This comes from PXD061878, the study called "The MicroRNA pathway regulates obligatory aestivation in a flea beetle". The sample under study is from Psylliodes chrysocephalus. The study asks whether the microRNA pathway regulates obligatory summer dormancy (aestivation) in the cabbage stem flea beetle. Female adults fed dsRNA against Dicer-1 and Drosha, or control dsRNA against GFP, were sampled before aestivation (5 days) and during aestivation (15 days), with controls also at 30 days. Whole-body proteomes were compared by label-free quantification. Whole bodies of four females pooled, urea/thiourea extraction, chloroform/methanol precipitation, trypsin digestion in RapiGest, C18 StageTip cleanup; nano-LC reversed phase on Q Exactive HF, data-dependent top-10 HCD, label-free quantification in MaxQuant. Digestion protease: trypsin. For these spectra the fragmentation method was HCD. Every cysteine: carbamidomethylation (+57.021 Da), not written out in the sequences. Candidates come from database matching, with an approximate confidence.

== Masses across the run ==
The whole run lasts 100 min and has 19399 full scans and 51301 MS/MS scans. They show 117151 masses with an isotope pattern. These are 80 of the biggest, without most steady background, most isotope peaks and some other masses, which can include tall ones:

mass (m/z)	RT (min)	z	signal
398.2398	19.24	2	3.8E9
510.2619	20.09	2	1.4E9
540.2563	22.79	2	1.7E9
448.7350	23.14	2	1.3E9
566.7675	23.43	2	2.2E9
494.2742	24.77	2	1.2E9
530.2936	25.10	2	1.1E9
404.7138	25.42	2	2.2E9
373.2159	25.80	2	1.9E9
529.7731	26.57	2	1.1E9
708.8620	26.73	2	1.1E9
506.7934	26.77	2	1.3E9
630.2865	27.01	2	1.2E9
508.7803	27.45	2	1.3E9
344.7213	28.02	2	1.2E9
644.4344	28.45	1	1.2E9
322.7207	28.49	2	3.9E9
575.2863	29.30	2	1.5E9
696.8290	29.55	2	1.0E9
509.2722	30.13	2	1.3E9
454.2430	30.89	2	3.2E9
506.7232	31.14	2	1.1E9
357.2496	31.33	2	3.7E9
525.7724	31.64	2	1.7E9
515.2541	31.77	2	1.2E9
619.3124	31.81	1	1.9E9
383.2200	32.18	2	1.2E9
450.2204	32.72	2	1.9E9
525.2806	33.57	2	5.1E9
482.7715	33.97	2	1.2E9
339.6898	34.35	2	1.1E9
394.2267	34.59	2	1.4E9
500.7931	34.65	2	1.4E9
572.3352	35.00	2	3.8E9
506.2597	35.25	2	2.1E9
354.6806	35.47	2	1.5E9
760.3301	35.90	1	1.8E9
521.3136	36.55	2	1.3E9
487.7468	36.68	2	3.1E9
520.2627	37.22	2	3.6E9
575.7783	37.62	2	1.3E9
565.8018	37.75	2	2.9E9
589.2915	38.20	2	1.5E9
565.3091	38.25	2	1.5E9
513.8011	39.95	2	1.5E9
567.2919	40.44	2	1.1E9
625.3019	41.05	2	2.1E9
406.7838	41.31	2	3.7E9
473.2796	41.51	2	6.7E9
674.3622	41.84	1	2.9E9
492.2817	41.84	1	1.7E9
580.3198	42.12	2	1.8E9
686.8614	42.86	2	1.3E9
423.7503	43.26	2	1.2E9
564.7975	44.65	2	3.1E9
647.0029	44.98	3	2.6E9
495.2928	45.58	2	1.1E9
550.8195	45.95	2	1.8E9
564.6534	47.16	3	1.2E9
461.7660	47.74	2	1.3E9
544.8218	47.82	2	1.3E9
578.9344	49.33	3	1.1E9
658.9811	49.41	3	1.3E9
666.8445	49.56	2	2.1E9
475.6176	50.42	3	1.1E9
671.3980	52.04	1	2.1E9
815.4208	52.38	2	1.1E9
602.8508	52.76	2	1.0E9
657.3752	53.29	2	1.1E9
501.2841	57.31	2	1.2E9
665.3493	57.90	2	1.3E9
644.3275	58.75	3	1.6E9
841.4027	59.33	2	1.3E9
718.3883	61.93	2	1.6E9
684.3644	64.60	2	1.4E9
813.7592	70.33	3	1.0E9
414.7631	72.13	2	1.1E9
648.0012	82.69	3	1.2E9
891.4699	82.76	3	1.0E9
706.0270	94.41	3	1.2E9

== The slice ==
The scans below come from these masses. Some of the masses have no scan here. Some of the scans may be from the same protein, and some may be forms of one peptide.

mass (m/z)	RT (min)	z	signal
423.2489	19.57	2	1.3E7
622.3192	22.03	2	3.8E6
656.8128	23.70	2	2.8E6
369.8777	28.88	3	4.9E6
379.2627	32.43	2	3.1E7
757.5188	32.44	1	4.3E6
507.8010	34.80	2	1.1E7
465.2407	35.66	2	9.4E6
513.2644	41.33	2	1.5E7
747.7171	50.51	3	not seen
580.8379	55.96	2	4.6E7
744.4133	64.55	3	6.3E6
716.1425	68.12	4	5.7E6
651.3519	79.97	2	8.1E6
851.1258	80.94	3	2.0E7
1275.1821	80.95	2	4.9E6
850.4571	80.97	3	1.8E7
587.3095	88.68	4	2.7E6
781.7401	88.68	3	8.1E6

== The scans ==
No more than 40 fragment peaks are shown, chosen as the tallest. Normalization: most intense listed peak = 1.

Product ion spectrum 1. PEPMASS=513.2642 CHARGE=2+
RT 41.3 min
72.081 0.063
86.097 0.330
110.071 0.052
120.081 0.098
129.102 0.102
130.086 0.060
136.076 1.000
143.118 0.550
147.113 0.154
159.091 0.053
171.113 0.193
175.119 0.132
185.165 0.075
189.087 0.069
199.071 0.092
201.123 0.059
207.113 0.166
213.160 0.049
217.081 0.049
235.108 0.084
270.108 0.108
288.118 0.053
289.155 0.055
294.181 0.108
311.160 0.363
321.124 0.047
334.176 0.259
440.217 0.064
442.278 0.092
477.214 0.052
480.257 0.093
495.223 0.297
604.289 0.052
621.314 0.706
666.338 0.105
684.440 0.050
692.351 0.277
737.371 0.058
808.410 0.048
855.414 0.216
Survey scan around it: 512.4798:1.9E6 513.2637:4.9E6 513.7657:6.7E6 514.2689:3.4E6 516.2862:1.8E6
Proposed sequence: GLYAPYWR - very high, 98%
Protein: glycerol kinase (PSYICH_LOCUS2787, A0A9P0CCL2)
Fragment ions: {"86.10": "imm(L/I)", "136.08": "imm(Y)", "143.12": "a2", "159.09": "imm(W)", "171.11": "b2", "175.12": "y1", "207.11": "internal YA-CO", "235.11": "internal YA", "311.16": "y4 2+", "334.18": "b3", "495.22": "internal YAPY", "604.29": "y4-NH3", "621.31": "y4", "692.35": "y5", "855.41": "y6"}

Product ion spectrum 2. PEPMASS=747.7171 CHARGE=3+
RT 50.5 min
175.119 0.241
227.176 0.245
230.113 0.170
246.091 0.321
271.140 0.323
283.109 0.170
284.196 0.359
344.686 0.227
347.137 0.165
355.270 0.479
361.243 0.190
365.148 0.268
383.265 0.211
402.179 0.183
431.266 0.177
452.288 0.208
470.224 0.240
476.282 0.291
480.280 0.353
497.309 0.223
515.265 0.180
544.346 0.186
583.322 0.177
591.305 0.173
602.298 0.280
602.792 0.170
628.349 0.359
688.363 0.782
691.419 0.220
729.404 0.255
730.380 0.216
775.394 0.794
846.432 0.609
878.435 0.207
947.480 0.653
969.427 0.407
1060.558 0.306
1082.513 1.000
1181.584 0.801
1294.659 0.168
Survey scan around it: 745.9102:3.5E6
Proposed sequence: VIYHPDEDLVLTASPDSTIR - very high, 99%
Protein: Pre-mRNA-processing factor 19 (PSYICH_LOCUS15149, A0A9P0DB76)
Fragment ions: {"175.12": "y1", "344.69": "y6 2+", "476.28": "y4", "591.31": "y5", "628.35": "y12-NH3 2+", "688.36": "y6", "775.39": "y7", "846.43": "y8", "947.48": "y9", "969.43": "b8", "1060.56": "y10", "1082.51": "b9", "1181.58": "b10", "1294.66": "b11"}

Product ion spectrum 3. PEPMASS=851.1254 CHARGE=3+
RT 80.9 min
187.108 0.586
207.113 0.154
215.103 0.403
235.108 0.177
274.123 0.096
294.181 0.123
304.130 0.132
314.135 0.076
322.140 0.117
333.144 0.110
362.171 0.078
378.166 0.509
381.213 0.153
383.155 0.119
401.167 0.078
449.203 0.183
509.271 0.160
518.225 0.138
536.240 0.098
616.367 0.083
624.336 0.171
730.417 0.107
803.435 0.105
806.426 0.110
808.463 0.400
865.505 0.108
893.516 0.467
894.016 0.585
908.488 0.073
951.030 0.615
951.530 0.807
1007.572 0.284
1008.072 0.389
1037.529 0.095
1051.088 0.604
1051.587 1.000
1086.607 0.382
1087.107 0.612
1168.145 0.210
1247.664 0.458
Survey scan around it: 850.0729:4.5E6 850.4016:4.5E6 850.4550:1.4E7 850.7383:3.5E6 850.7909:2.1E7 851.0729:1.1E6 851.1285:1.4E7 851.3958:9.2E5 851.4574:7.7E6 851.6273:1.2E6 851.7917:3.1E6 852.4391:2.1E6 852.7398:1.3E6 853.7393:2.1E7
Proposed sequence: DVYASIDGLGVLDRPLAATIGASFK with an M+2 precursor - very high, 99%
Protein: Uncharacterized protein (PSYICH_LOCUS2671, A0A9P0G995)
Fragment ions: {"187.11": "a2", "207.11": "internal YA-CO", "215.10": "b2", "235.11": "internal YA", "294.18": "y2", "304.13": "internal YAS-H2O", "322.14": "internal YAS", "378.17": "b3", "381.21": "y3", "449.20": "b4", "509.27": "y5", "518.23": "b5-H2O", "536.24": "b5", "616.37": "y12 2+", "730.42": "y14 2+", "808.46": "y16 2+", "893.52": "y18 2+", "894.02": "y18 2+ iso1", "951.03": "y19 2+", "951.53": "y19 2+ iso1", "1007.57": "y20 2+", "1008.07": "y20 2+ iso1", "1051.09": "y21 2+", "1051.59": "y21 2+ iso1", "1086.61": "y22 2+", "1087.11": "y22 2+ iso1", "1168.15": "y23 2+"}

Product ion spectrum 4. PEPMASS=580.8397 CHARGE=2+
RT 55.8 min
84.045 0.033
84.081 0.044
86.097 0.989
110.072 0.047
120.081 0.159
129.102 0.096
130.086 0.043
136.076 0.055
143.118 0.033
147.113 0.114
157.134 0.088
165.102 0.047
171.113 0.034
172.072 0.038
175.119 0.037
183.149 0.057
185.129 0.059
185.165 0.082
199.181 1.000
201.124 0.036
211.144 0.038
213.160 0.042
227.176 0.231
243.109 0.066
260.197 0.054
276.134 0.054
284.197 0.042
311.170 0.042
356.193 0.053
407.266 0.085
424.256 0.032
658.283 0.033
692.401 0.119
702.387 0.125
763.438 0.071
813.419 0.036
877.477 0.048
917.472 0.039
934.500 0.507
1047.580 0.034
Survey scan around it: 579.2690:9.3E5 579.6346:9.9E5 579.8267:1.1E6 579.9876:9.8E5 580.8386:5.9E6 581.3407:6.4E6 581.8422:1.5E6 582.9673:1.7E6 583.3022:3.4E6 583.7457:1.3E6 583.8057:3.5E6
Proposed sequence: LIGNAIGDFIK - very high, 99%
Protein: Uncharacterized protein (PSYICH_LOCUS2671, A0A9P0G995)
Fragment ions: {"84.08": "imm(K-NH3)", "86.10": "imm(L/I)", "120.08": "imm(F)", "129.10": "y1-H2O", "130.09": "y1-NH3", "143.12": "internal IG-CO", "147.11": "y1", "157.13": "internal AI-CO", "171.11": "internal IG", "172.07": "internal GN", "185.13": "internal AI", "199.18": "a2", "227.18": "b2", "243.11": "internal GNA", "260.20": "y2", "284.20": "b3", "356.19": "internal IGNA", "407.27": "y3", "692.40": "y6", "763.44": "y7", "877.48": "y8", "917.47": "y9-NH3", "934.50": "y9", "1047.58": "y10"}

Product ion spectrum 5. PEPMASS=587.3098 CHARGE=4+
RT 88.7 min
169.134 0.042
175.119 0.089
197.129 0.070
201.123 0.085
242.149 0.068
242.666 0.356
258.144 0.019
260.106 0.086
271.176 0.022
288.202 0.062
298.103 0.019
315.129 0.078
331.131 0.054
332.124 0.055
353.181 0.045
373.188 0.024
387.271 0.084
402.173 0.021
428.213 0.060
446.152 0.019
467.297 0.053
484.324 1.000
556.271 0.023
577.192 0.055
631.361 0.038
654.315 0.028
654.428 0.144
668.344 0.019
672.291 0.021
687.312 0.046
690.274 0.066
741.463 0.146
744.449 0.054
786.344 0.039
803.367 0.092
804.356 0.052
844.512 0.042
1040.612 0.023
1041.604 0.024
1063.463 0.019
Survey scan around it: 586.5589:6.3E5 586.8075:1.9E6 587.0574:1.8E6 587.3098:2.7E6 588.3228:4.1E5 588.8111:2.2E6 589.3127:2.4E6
Proposed sequence: MSENDLLMQLQADISGIPVIR with an M+3 precursor - very high, 98%
Protein: glycerol kinase (PSYICH_LOCUS2787, A0A9P0CCL2)
Fragment ions: {"169.13": "internal PV-CO", "175.12": "y1", "197.13": "internal PV", "201.12": "internal IS", "242.15": "internal QL", "242.67": "y4 2+", "258.14": "internal ISG", "260.11": "internal MQ", "271.18": "y2-NH3", "288.20": "y2", "315.13": "internal QAD", "373.19": "internal LMQ", "387.27": "y3", "428.21": "internal LQAD", "446.15": "internal SEND", "467.30": "y4-NH3", "484.32": "y4", "577.19": "b5", "654.43": "y6", "690.27": "b6", "741.46": "y7", "803.37": "b7", "1040.61": "y10"}

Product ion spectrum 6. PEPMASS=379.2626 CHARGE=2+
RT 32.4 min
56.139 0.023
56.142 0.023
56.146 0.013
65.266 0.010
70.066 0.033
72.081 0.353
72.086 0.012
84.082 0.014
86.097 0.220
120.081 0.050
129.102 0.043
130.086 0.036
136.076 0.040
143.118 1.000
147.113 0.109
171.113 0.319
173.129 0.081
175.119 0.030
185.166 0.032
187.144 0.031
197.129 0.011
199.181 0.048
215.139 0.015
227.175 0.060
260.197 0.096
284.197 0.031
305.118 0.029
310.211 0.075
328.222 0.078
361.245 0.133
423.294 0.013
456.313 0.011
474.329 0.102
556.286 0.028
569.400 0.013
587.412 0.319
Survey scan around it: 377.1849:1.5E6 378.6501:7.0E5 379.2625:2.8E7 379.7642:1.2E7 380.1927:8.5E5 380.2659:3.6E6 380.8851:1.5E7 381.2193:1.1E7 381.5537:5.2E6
Proposed sequence: AVLLTIK - very high, 99%
Protein: Glutathione S-transferase (PSYICH_LOCUS8846, A0A9P0GFW6)
Fragment ions: {"72.08": "imm(V)", "84.08": "imm(K-NH3)", "86.10": "imm(L/I)", "129.10": "y1-H2O", "130.09": "y1-NH3", "143.12": "a2", "147.11": "y1", "171.11": "b2", "187.14": "internal LT-CO", "197.13": "internal LT-H2O", "199.18": "internal LL-CO", "215.14": "internal LT", "227.18": "internal LL", "260.20": "y2", "284.20": "b3", "310.21": "internal LLT-H2O", "328.22": "internal LLT", "361.25": "y3", "456.31": "y4-H2O", "474.33": "y4", "569.40": "y5-H2O", "587.41": "y5"}

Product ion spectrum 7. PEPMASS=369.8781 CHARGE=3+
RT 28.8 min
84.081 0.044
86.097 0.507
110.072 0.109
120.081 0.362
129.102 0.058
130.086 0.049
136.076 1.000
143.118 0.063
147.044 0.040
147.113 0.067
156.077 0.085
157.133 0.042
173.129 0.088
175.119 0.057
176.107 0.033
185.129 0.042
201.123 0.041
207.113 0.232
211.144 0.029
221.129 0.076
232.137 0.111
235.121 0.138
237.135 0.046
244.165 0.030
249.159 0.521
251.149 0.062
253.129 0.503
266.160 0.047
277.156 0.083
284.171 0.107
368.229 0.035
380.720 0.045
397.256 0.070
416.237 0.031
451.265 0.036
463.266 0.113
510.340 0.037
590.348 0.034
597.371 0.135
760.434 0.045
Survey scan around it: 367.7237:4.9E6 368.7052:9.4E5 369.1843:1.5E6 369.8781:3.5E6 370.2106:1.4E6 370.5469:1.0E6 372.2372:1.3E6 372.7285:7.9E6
Proposed sequence: YIAYSILHK - very high, 99%
Protein: Glutathione S-transferase (PSYICH_LOCUS8846, A0A9P0GFW6)
Fragment ions: {"84.08": "imm(K-NH3)", "86.10": "imm(L/I)", "110.07": "imm(H)", "129.10": "y1-H2O", "130.09": "y1-NH3", "136.08": "imm(Y)", "147.11": "y1", "157.13": "internal IA-CO", "173.13": "internal SI-CO", "185.13": "internal IA", "201.12": "internal SI", "249.16": "a2", "251.15": "internal LH", "266.16": "y2-H2O", "277.16": "b2", "284.17": "y2", "380.72": "y6 2+", "397.26": "y3", "416.24": "y7 2+", "451.27": "internal SILH", "510.34": "y4", "597.37": "y5", "760.43": "y6"}

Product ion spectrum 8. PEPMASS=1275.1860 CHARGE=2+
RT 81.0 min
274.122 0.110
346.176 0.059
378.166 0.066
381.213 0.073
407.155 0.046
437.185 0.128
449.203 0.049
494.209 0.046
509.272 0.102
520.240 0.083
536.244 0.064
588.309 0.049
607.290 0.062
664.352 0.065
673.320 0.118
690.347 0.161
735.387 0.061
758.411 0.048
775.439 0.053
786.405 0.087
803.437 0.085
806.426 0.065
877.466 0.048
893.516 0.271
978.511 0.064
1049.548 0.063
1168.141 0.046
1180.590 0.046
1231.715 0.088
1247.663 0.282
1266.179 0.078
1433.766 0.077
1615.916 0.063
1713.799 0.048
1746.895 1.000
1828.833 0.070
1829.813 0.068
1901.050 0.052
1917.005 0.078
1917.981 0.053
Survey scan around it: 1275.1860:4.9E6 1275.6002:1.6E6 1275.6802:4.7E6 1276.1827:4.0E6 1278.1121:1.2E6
Proposed sequence: DVYASIDGLGVLDRPLAATIGASFK - very high, 99%
Protein: Uncharacterized protein (PSYICH_LOCUS2671, A0A9P0G995)
Fragment ions: {"378.17": "b3", "381.21": "y3", "449.20": "b4", "509.27": "y5", "786.41": "b15 2+", "893.52": "y18 2+", "1168.14": "y23 2+", "1231.72": "y12", "1266.18": "precursor-H2O 2+", "1615.92": "y16", "1901.05": "y19"}

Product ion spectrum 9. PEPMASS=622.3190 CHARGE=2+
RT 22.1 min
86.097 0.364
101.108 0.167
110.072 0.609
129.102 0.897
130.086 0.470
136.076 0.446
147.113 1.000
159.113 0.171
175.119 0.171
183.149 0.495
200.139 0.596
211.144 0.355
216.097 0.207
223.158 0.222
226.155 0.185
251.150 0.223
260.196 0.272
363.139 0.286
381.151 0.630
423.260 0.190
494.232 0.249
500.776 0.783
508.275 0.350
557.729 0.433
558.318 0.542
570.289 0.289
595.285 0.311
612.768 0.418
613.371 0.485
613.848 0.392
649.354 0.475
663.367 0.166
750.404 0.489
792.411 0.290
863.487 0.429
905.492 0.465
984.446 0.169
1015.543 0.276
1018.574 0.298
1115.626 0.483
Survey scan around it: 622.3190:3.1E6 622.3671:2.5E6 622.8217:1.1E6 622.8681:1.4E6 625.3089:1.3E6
Proposed sequence: NEHLTPEYLK - very high, 99%
Protein: Glutathione S-transferase (PSYICH_LOCUS8846, A0A9P0GFW6)
Fragment ions: {"86.10": "imm(L/I)", "101.11": "imm(K)", "110.07": "imm(H)", "129.10": "y1-H2O", "130.09": "y1-NH3", "136.08": "imm(Y)", "147.11": "y1", "216.10": "a2", "251.15": "internal HL", "260.20": "y2", "363.14": "b3-H2O", "381.15": "b3", "423.26": "y3", "494.23": "b4", "500.78": "y8 2+", "595.29": "b5", "649.35": "y5", "750.40": "y6", "863.49": "y7", "984.45": "b8"}

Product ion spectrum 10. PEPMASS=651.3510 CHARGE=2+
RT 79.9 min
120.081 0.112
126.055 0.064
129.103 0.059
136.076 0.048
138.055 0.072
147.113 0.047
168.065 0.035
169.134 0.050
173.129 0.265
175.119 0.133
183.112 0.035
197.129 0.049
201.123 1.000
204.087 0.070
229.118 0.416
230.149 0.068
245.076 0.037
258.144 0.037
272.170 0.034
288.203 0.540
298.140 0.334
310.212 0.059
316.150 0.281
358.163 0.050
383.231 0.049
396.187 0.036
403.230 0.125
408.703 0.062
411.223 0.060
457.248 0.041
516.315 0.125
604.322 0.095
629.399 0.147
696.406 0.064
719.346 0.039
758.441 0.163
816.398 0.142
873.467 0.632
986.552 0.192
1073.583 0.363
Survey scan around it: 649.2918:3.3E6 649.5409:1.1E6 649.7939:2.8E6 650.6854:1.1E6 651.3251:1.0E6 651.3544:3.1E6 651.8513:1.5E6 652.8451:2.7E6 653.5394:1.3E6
Proposed sequence: DLSIDELIDIR - very high, 99%
Protein: Pre-mRNA-processing factor 19 (PSYICH_LOCUS15149, A0A9P0DB76)
Fragment ions: {"175.12": "y1", "201.12": "a2", "229.12": "b2", "245.08": "internal DE", "288.20": "y2", "298.14": "b3-H2O", "316.15": "b3", "358.16": "internal IDE", "403.23": "y3", "411.22": "b4-H2O", "516.32": "y4", "629.40": "y5", "758.44": "y6", "873.47": "y7", "986.55": "y8", "1073.58": "y9"}

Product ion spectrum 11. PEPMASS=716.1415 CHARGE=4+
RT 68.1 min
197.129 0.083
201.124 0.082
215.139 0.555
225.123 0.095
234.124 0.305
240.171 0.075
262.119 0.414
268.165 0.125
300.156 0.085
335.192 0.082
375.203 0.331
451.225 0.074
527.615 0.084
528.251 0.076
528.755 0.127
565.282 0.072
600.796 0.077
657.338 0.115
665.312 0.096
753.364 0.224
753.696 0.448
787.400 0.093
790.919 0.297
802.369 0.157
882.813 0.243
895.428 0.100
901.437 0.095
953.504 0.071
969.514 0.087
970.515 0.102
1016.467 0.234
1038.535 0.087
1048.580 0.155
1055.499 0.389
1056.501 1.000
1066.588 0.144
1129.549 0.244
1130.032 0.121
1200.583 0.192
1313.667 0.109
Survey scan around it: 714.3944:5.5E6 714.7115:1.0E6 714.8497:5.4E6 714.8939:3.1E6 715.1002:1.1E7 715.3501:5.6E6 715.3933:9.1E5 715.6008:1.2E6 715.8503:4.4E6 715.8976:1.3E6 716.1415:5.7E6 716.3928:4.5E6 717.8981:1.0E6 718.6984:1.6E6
Proposed sequence: TLSSLIGLHSASIPGILALDVHQSDTSK with an M+1 precursor - high, 90%
Protein: Pre-mRNA-processing factor 19 (PSYICH_LOCUS15149, A0A9P0DB76)
Fragment ions: {"197.13": "b2-H2O", "215.14": "b2", "268.17": "internal IPG", "300.16": "internal ALD", "335.19": "y3", "451.23": "y8 2+", "527.62": "y15 3+", "565.28": "y10 2+", "600.80": "y11 2+", "657.34": "y12 2+", "665.31": "y6", "790.92": "y15 2+", "802.37": "y7", "882.81": "y26 3+", "901.44": "y8", "1016.47": "y9", "1038.54": "y20 2+", "1129.55": "y10", "1200.58": "y11", "1313.67": "y12"}

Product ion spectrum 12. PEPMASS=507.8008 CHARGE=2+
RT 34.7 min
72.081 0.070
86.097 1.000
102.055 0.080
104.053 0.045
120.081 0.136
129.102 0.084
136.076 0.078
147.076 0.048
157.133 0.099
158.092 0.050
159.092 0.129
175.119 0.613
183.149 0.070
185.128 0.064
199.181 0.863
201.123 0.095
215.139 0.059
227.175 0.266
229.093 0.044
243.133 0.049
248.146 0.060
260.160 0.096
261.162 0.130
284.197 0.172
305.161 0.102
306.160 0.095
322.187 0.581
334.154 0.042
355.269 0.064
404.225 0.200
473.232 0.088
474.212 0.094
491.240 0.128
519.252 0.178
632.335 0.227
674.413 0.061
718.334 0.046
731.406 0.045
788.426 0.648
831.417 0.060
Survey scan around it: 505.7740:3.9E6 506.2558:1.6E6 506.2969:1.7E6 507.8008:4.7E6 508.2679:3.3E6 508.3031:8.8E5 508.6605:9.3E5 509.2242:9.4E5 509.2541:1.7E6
Proposed sequence: LIGVIDAGTR - very high, 99%
Protein: glycerol kinase (PSYICH_LOCUS2787, A0A9P0CCL2)
Fragment ions: {"72.08": "imm(V)", "86.10": "imm(L/I)", "158.09": "y1-NH3", "175.12": "y1", "199.18": "a2", "227.18": "b2", "284.20": "b3", "404.23": "y4", "519.25": "y5", "632.34": "y6", "731.41": "y7", "788.43": "y8"}

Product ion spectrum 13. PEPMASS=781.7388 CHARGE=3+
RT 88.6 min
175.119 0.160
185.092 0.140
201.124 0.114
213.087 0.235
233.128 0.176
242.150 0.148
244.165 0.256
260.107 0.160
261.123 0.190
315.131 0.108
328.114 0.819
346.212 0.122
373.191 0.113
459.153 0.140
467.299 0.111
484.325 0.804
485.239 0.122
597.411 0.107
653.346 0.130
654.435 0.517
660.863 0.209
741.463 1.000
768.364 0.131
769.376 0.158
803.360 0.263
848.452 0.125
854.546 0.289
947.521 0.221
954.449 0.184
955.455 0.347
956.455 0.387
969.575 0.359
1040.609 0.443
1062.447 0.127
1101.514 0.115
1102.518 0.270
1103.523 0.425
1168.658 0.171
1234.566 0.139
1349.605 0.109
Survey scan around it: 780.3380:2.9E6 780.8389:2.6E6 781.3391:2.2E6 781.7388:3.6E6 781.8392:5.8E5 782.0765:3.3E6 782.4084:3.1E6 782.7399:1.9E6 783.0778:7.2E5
Proposed sequence: MSENDLLMQLQADISGIPVIR - very high, 99%
Protein: glycerol kinase (PSYICH_LOCUS2787, A0A9P0CCL2)
Fragment ions: {"175.12": "y1", "201.12": "internal IS", "242.15": "internal QL", "260.11": "internal MQ", "315.13": "internal QAD", "373.19": "internal LMQ", "467.30": "y4-NH3", "484.33": "y4", "597.41": "y5", "654.44": "y6", "741.46": "y7", "803.36": "b7", "854.55": "y8", "969.58": "y9", "1040.61": "y10", "1168.66": "y11"}

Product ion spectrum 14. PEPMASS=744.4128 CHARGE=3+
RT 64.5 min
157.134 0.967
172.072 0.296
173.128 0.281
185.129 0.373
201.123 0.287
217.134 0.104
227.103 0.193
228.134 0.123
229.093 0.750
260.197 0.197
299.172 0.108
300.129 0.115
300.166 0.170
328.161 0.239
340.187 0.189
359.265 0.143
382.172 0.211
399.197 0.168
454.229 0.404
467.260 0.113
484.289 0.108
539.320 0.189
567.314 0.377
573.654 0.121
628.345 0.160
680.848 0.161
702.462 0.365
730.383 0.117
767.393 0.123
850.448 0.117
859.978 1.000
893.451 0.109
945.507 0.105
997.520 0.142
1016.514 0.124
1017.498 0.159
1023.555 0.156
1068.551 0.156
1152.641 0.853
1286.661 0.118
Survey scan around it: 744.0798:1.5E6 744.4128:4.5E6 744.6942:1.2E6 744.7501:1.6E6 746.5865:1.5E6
Proposed sequence: AINGGVPELNIPTHDPFVVIK with an M+1 precursor - high, 90%
Protein: Uncharacterized protein (PSYICH_LOCUS2671, A0A9P0G995)
Fragment ions: {"157.13": "a2", "172.07": "internal NG", "185.13": "b2", "227.10": "internal PE", "228.13": "internal IN", "229.09": "internal NGG", "260.20": "y2", "299.17": "b3", "328.16": "internal NGGV", "340.19": "internal PEL", "359.27": "y3", "454.23": "internal PELN", "567.31": "internal PELNI", "702.46": "y6", "859.98": "y15 2+", "1023.56": "y19 2+", "1152.64": "y10"}

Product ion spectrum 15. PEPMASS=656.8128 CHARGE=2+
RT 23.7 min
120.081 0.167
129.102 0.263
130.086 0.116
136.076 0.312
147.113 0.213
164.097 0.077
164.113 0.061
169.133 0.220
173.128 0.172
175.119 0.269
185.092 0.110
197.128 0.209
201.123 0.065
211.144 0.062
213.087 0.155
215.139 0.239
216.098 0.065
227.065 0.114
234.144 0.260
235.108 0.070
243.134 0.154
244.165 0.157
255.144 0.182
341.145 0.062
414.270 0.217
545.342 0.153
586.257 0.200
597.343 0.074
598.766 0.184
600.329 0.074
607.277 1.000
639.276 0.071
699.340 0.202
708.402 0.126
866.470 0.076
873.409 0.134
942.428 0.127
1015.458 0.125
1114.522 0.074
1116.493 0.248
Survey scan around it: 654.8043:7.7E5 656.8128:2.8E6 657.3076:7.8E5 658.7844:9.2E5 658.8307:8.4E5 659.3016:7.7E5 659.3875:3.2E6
Proposed sequence: VPDQNTNYFSK - very high, 99%
Protein: glycerol kinase (PSYICH_LOCUS2787, A0A9P0CCL2)
Fragment ions: {"120.08": "imm(F)", "129.10": "y1-H2O", "130.09": "y1-NH3", "136.08": "imm(Y)", "147.11": "y1", "169.13": "a2", "185.09": "internal PD-CO", "197.13": "b2", "213.09": "internal PD", "216.10": "internal NT", "234.14": "y2", "235.11": "internal FS", "341.15": "internal PDQ", "598.77": "y10-NH3 2+", "607.28": "y10 2+", "873.41": "y7", "1116.49": "y9"}

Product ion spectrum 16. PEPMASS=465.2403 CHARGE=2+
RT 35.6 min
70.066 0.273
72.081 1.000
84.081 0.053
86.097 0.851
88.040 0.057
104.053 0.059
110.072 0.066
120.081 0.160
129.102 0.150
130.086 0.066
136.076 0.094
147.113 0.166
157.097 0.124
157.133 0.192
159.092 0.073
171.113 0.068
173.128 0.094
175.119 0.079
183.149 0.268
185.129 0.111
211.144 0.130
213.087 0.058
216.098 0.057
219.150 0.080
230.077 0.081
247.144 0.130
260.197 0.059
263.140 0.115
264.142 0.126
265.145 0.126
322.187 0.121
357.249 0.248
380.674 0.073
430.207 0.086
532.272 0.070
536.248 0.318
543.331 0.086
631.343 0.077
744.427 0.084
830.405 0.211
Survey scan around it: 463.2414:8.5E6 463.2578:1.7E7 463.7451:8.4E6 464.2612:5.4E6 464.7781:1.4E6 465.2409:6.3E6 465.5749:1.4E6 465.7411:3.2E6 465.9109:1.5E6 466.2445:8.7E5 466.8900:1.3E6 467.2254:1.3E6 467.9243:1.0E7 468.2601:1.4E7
Proposed sequence: VGDDWPLK - very high, 99%
Protein: glycerol kinase (PSYICH_LOCUS2787, A0A9P0CCL2)
Fragment ions: {"70.07": "imm(P)", "72.08": "imm(V)", "84.08": "imm(K-NH3)", "86.10": "imm(L/I)", "88.04": "imm(D)", "129.10": "a2", "130.09": "y1-NH3", "147.11": "y1", "157.10": "b2", "159.09": "imm(W)", "183.15": "internal PL-CO", "211.14": "internal PL", "260.20": "y2", "357.25": "y3", "543.33": "y4", "830.41": "y7"}

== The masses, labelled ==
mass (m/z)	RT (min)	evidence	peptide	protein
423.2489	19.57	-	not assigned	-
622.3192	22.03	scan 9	NEHLTPEYLK	Glutathione S-transferase (A0A9P0GFW6)
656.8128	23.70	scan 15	VPDQNTNYFSK	glycerol kinase (A0A9P0CCL2)
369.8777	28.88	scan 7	YIAYSILHK	Glutathione S-transferase (A0A9P0GFW6)
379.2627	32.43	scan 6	AVLLTIK	Glutathione S-transferase (A0A9P0GFW6)
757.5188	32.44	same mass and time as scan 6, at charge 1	AVLLTIK	Glutathione S-transferase (A0A9P0GFW6)
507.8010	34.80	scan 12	LIGVIDAGTR	glycerol kinase (A0A9P0CCL2)
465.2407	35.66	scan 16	VGDDWPLK	glycerol kinase (A0A9P0CCL2)
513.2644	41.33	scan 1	GLYAPYWR	glycerol kinase (A0A9P0CCL2)
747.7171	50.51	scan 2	VIYHPDEDLVLTASPDSTIR	Pre-mRNA-processing factor 19 (A0A9P0DB76)
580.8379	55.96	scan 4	LIGNAIGDFIK	Uncharacterized protein (A0A9P0G995)
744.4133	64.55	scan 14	AINGGVPELNIPTHDPFVVIK with an M+1 precursor	Uncharacterized protein (A0A9P0G995)
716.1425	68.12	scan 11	TLSSLIGLHSASIPGILALDVHQSDTSK with an M+1 precursor	Pre-mRNA-processing factor 19 (A0A9P0DB76)
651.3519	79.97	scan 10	DLSIDELIDIR	Pre-mRNA-processing factor 19 (A0A9P0DB76)
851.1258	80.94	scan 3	DVYASIDGLGVLDRPLAATIGASFK with an M+2 precursor	Uncharacterized protein (A0A9P0G995)
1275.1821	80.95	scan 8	DVYASIDGLGVLDRPLAATIGASFK	Uncharacterized protein (A0A9P0G995)
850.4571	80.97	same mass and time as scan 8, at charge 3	DVYASIDGLGVLDRPLAATIGASFK	Uncharacterized protein (A0A9P0G995)
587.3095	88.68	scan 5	MSENDLLMQLQADISGIPVIR with an M+3 precursor	glycerol kinase (A0A9P0CCL2)
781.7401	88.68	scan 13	MSENDLLMQLQADISGIPVIR	glycerol kinase (A0A9P0CCL2)

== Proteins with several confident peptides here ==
- Scans 1, 5, 12, 13, 15 and 16: 5 peptides of glycerol kinase (PSYICH_LOCUS2787, A0A9P0CCL2). These scans cover residues 11-20, 127-137, 241-248, 365-372 and 427-447 of its 557 residues.
- Scans 2, 10 and 11: 3 peptides of Pre-mRNA-processing factor 19 (PSYICH_LOCUS15149, A0A9P0DB76). These scans cover residues 46-56, 206-233 and 267-286 of its 501 residues.
- Scans 3, 4, 8 and 14: 3 peptides of Uncharacterized protein (PSYICH_LOCUS2671, A0A9P0G995). These scans cover residues 34-54, 170-194 and 201-211 of its 241 residues.
- Scans 6, 7 and 9: 3 peptides of Glutathione S-transferase (PSYICH_LOCUS8846, A0A9P0GFW6). These scans cover residues 16-22, 38-47 and 112-120 of its 216 residues.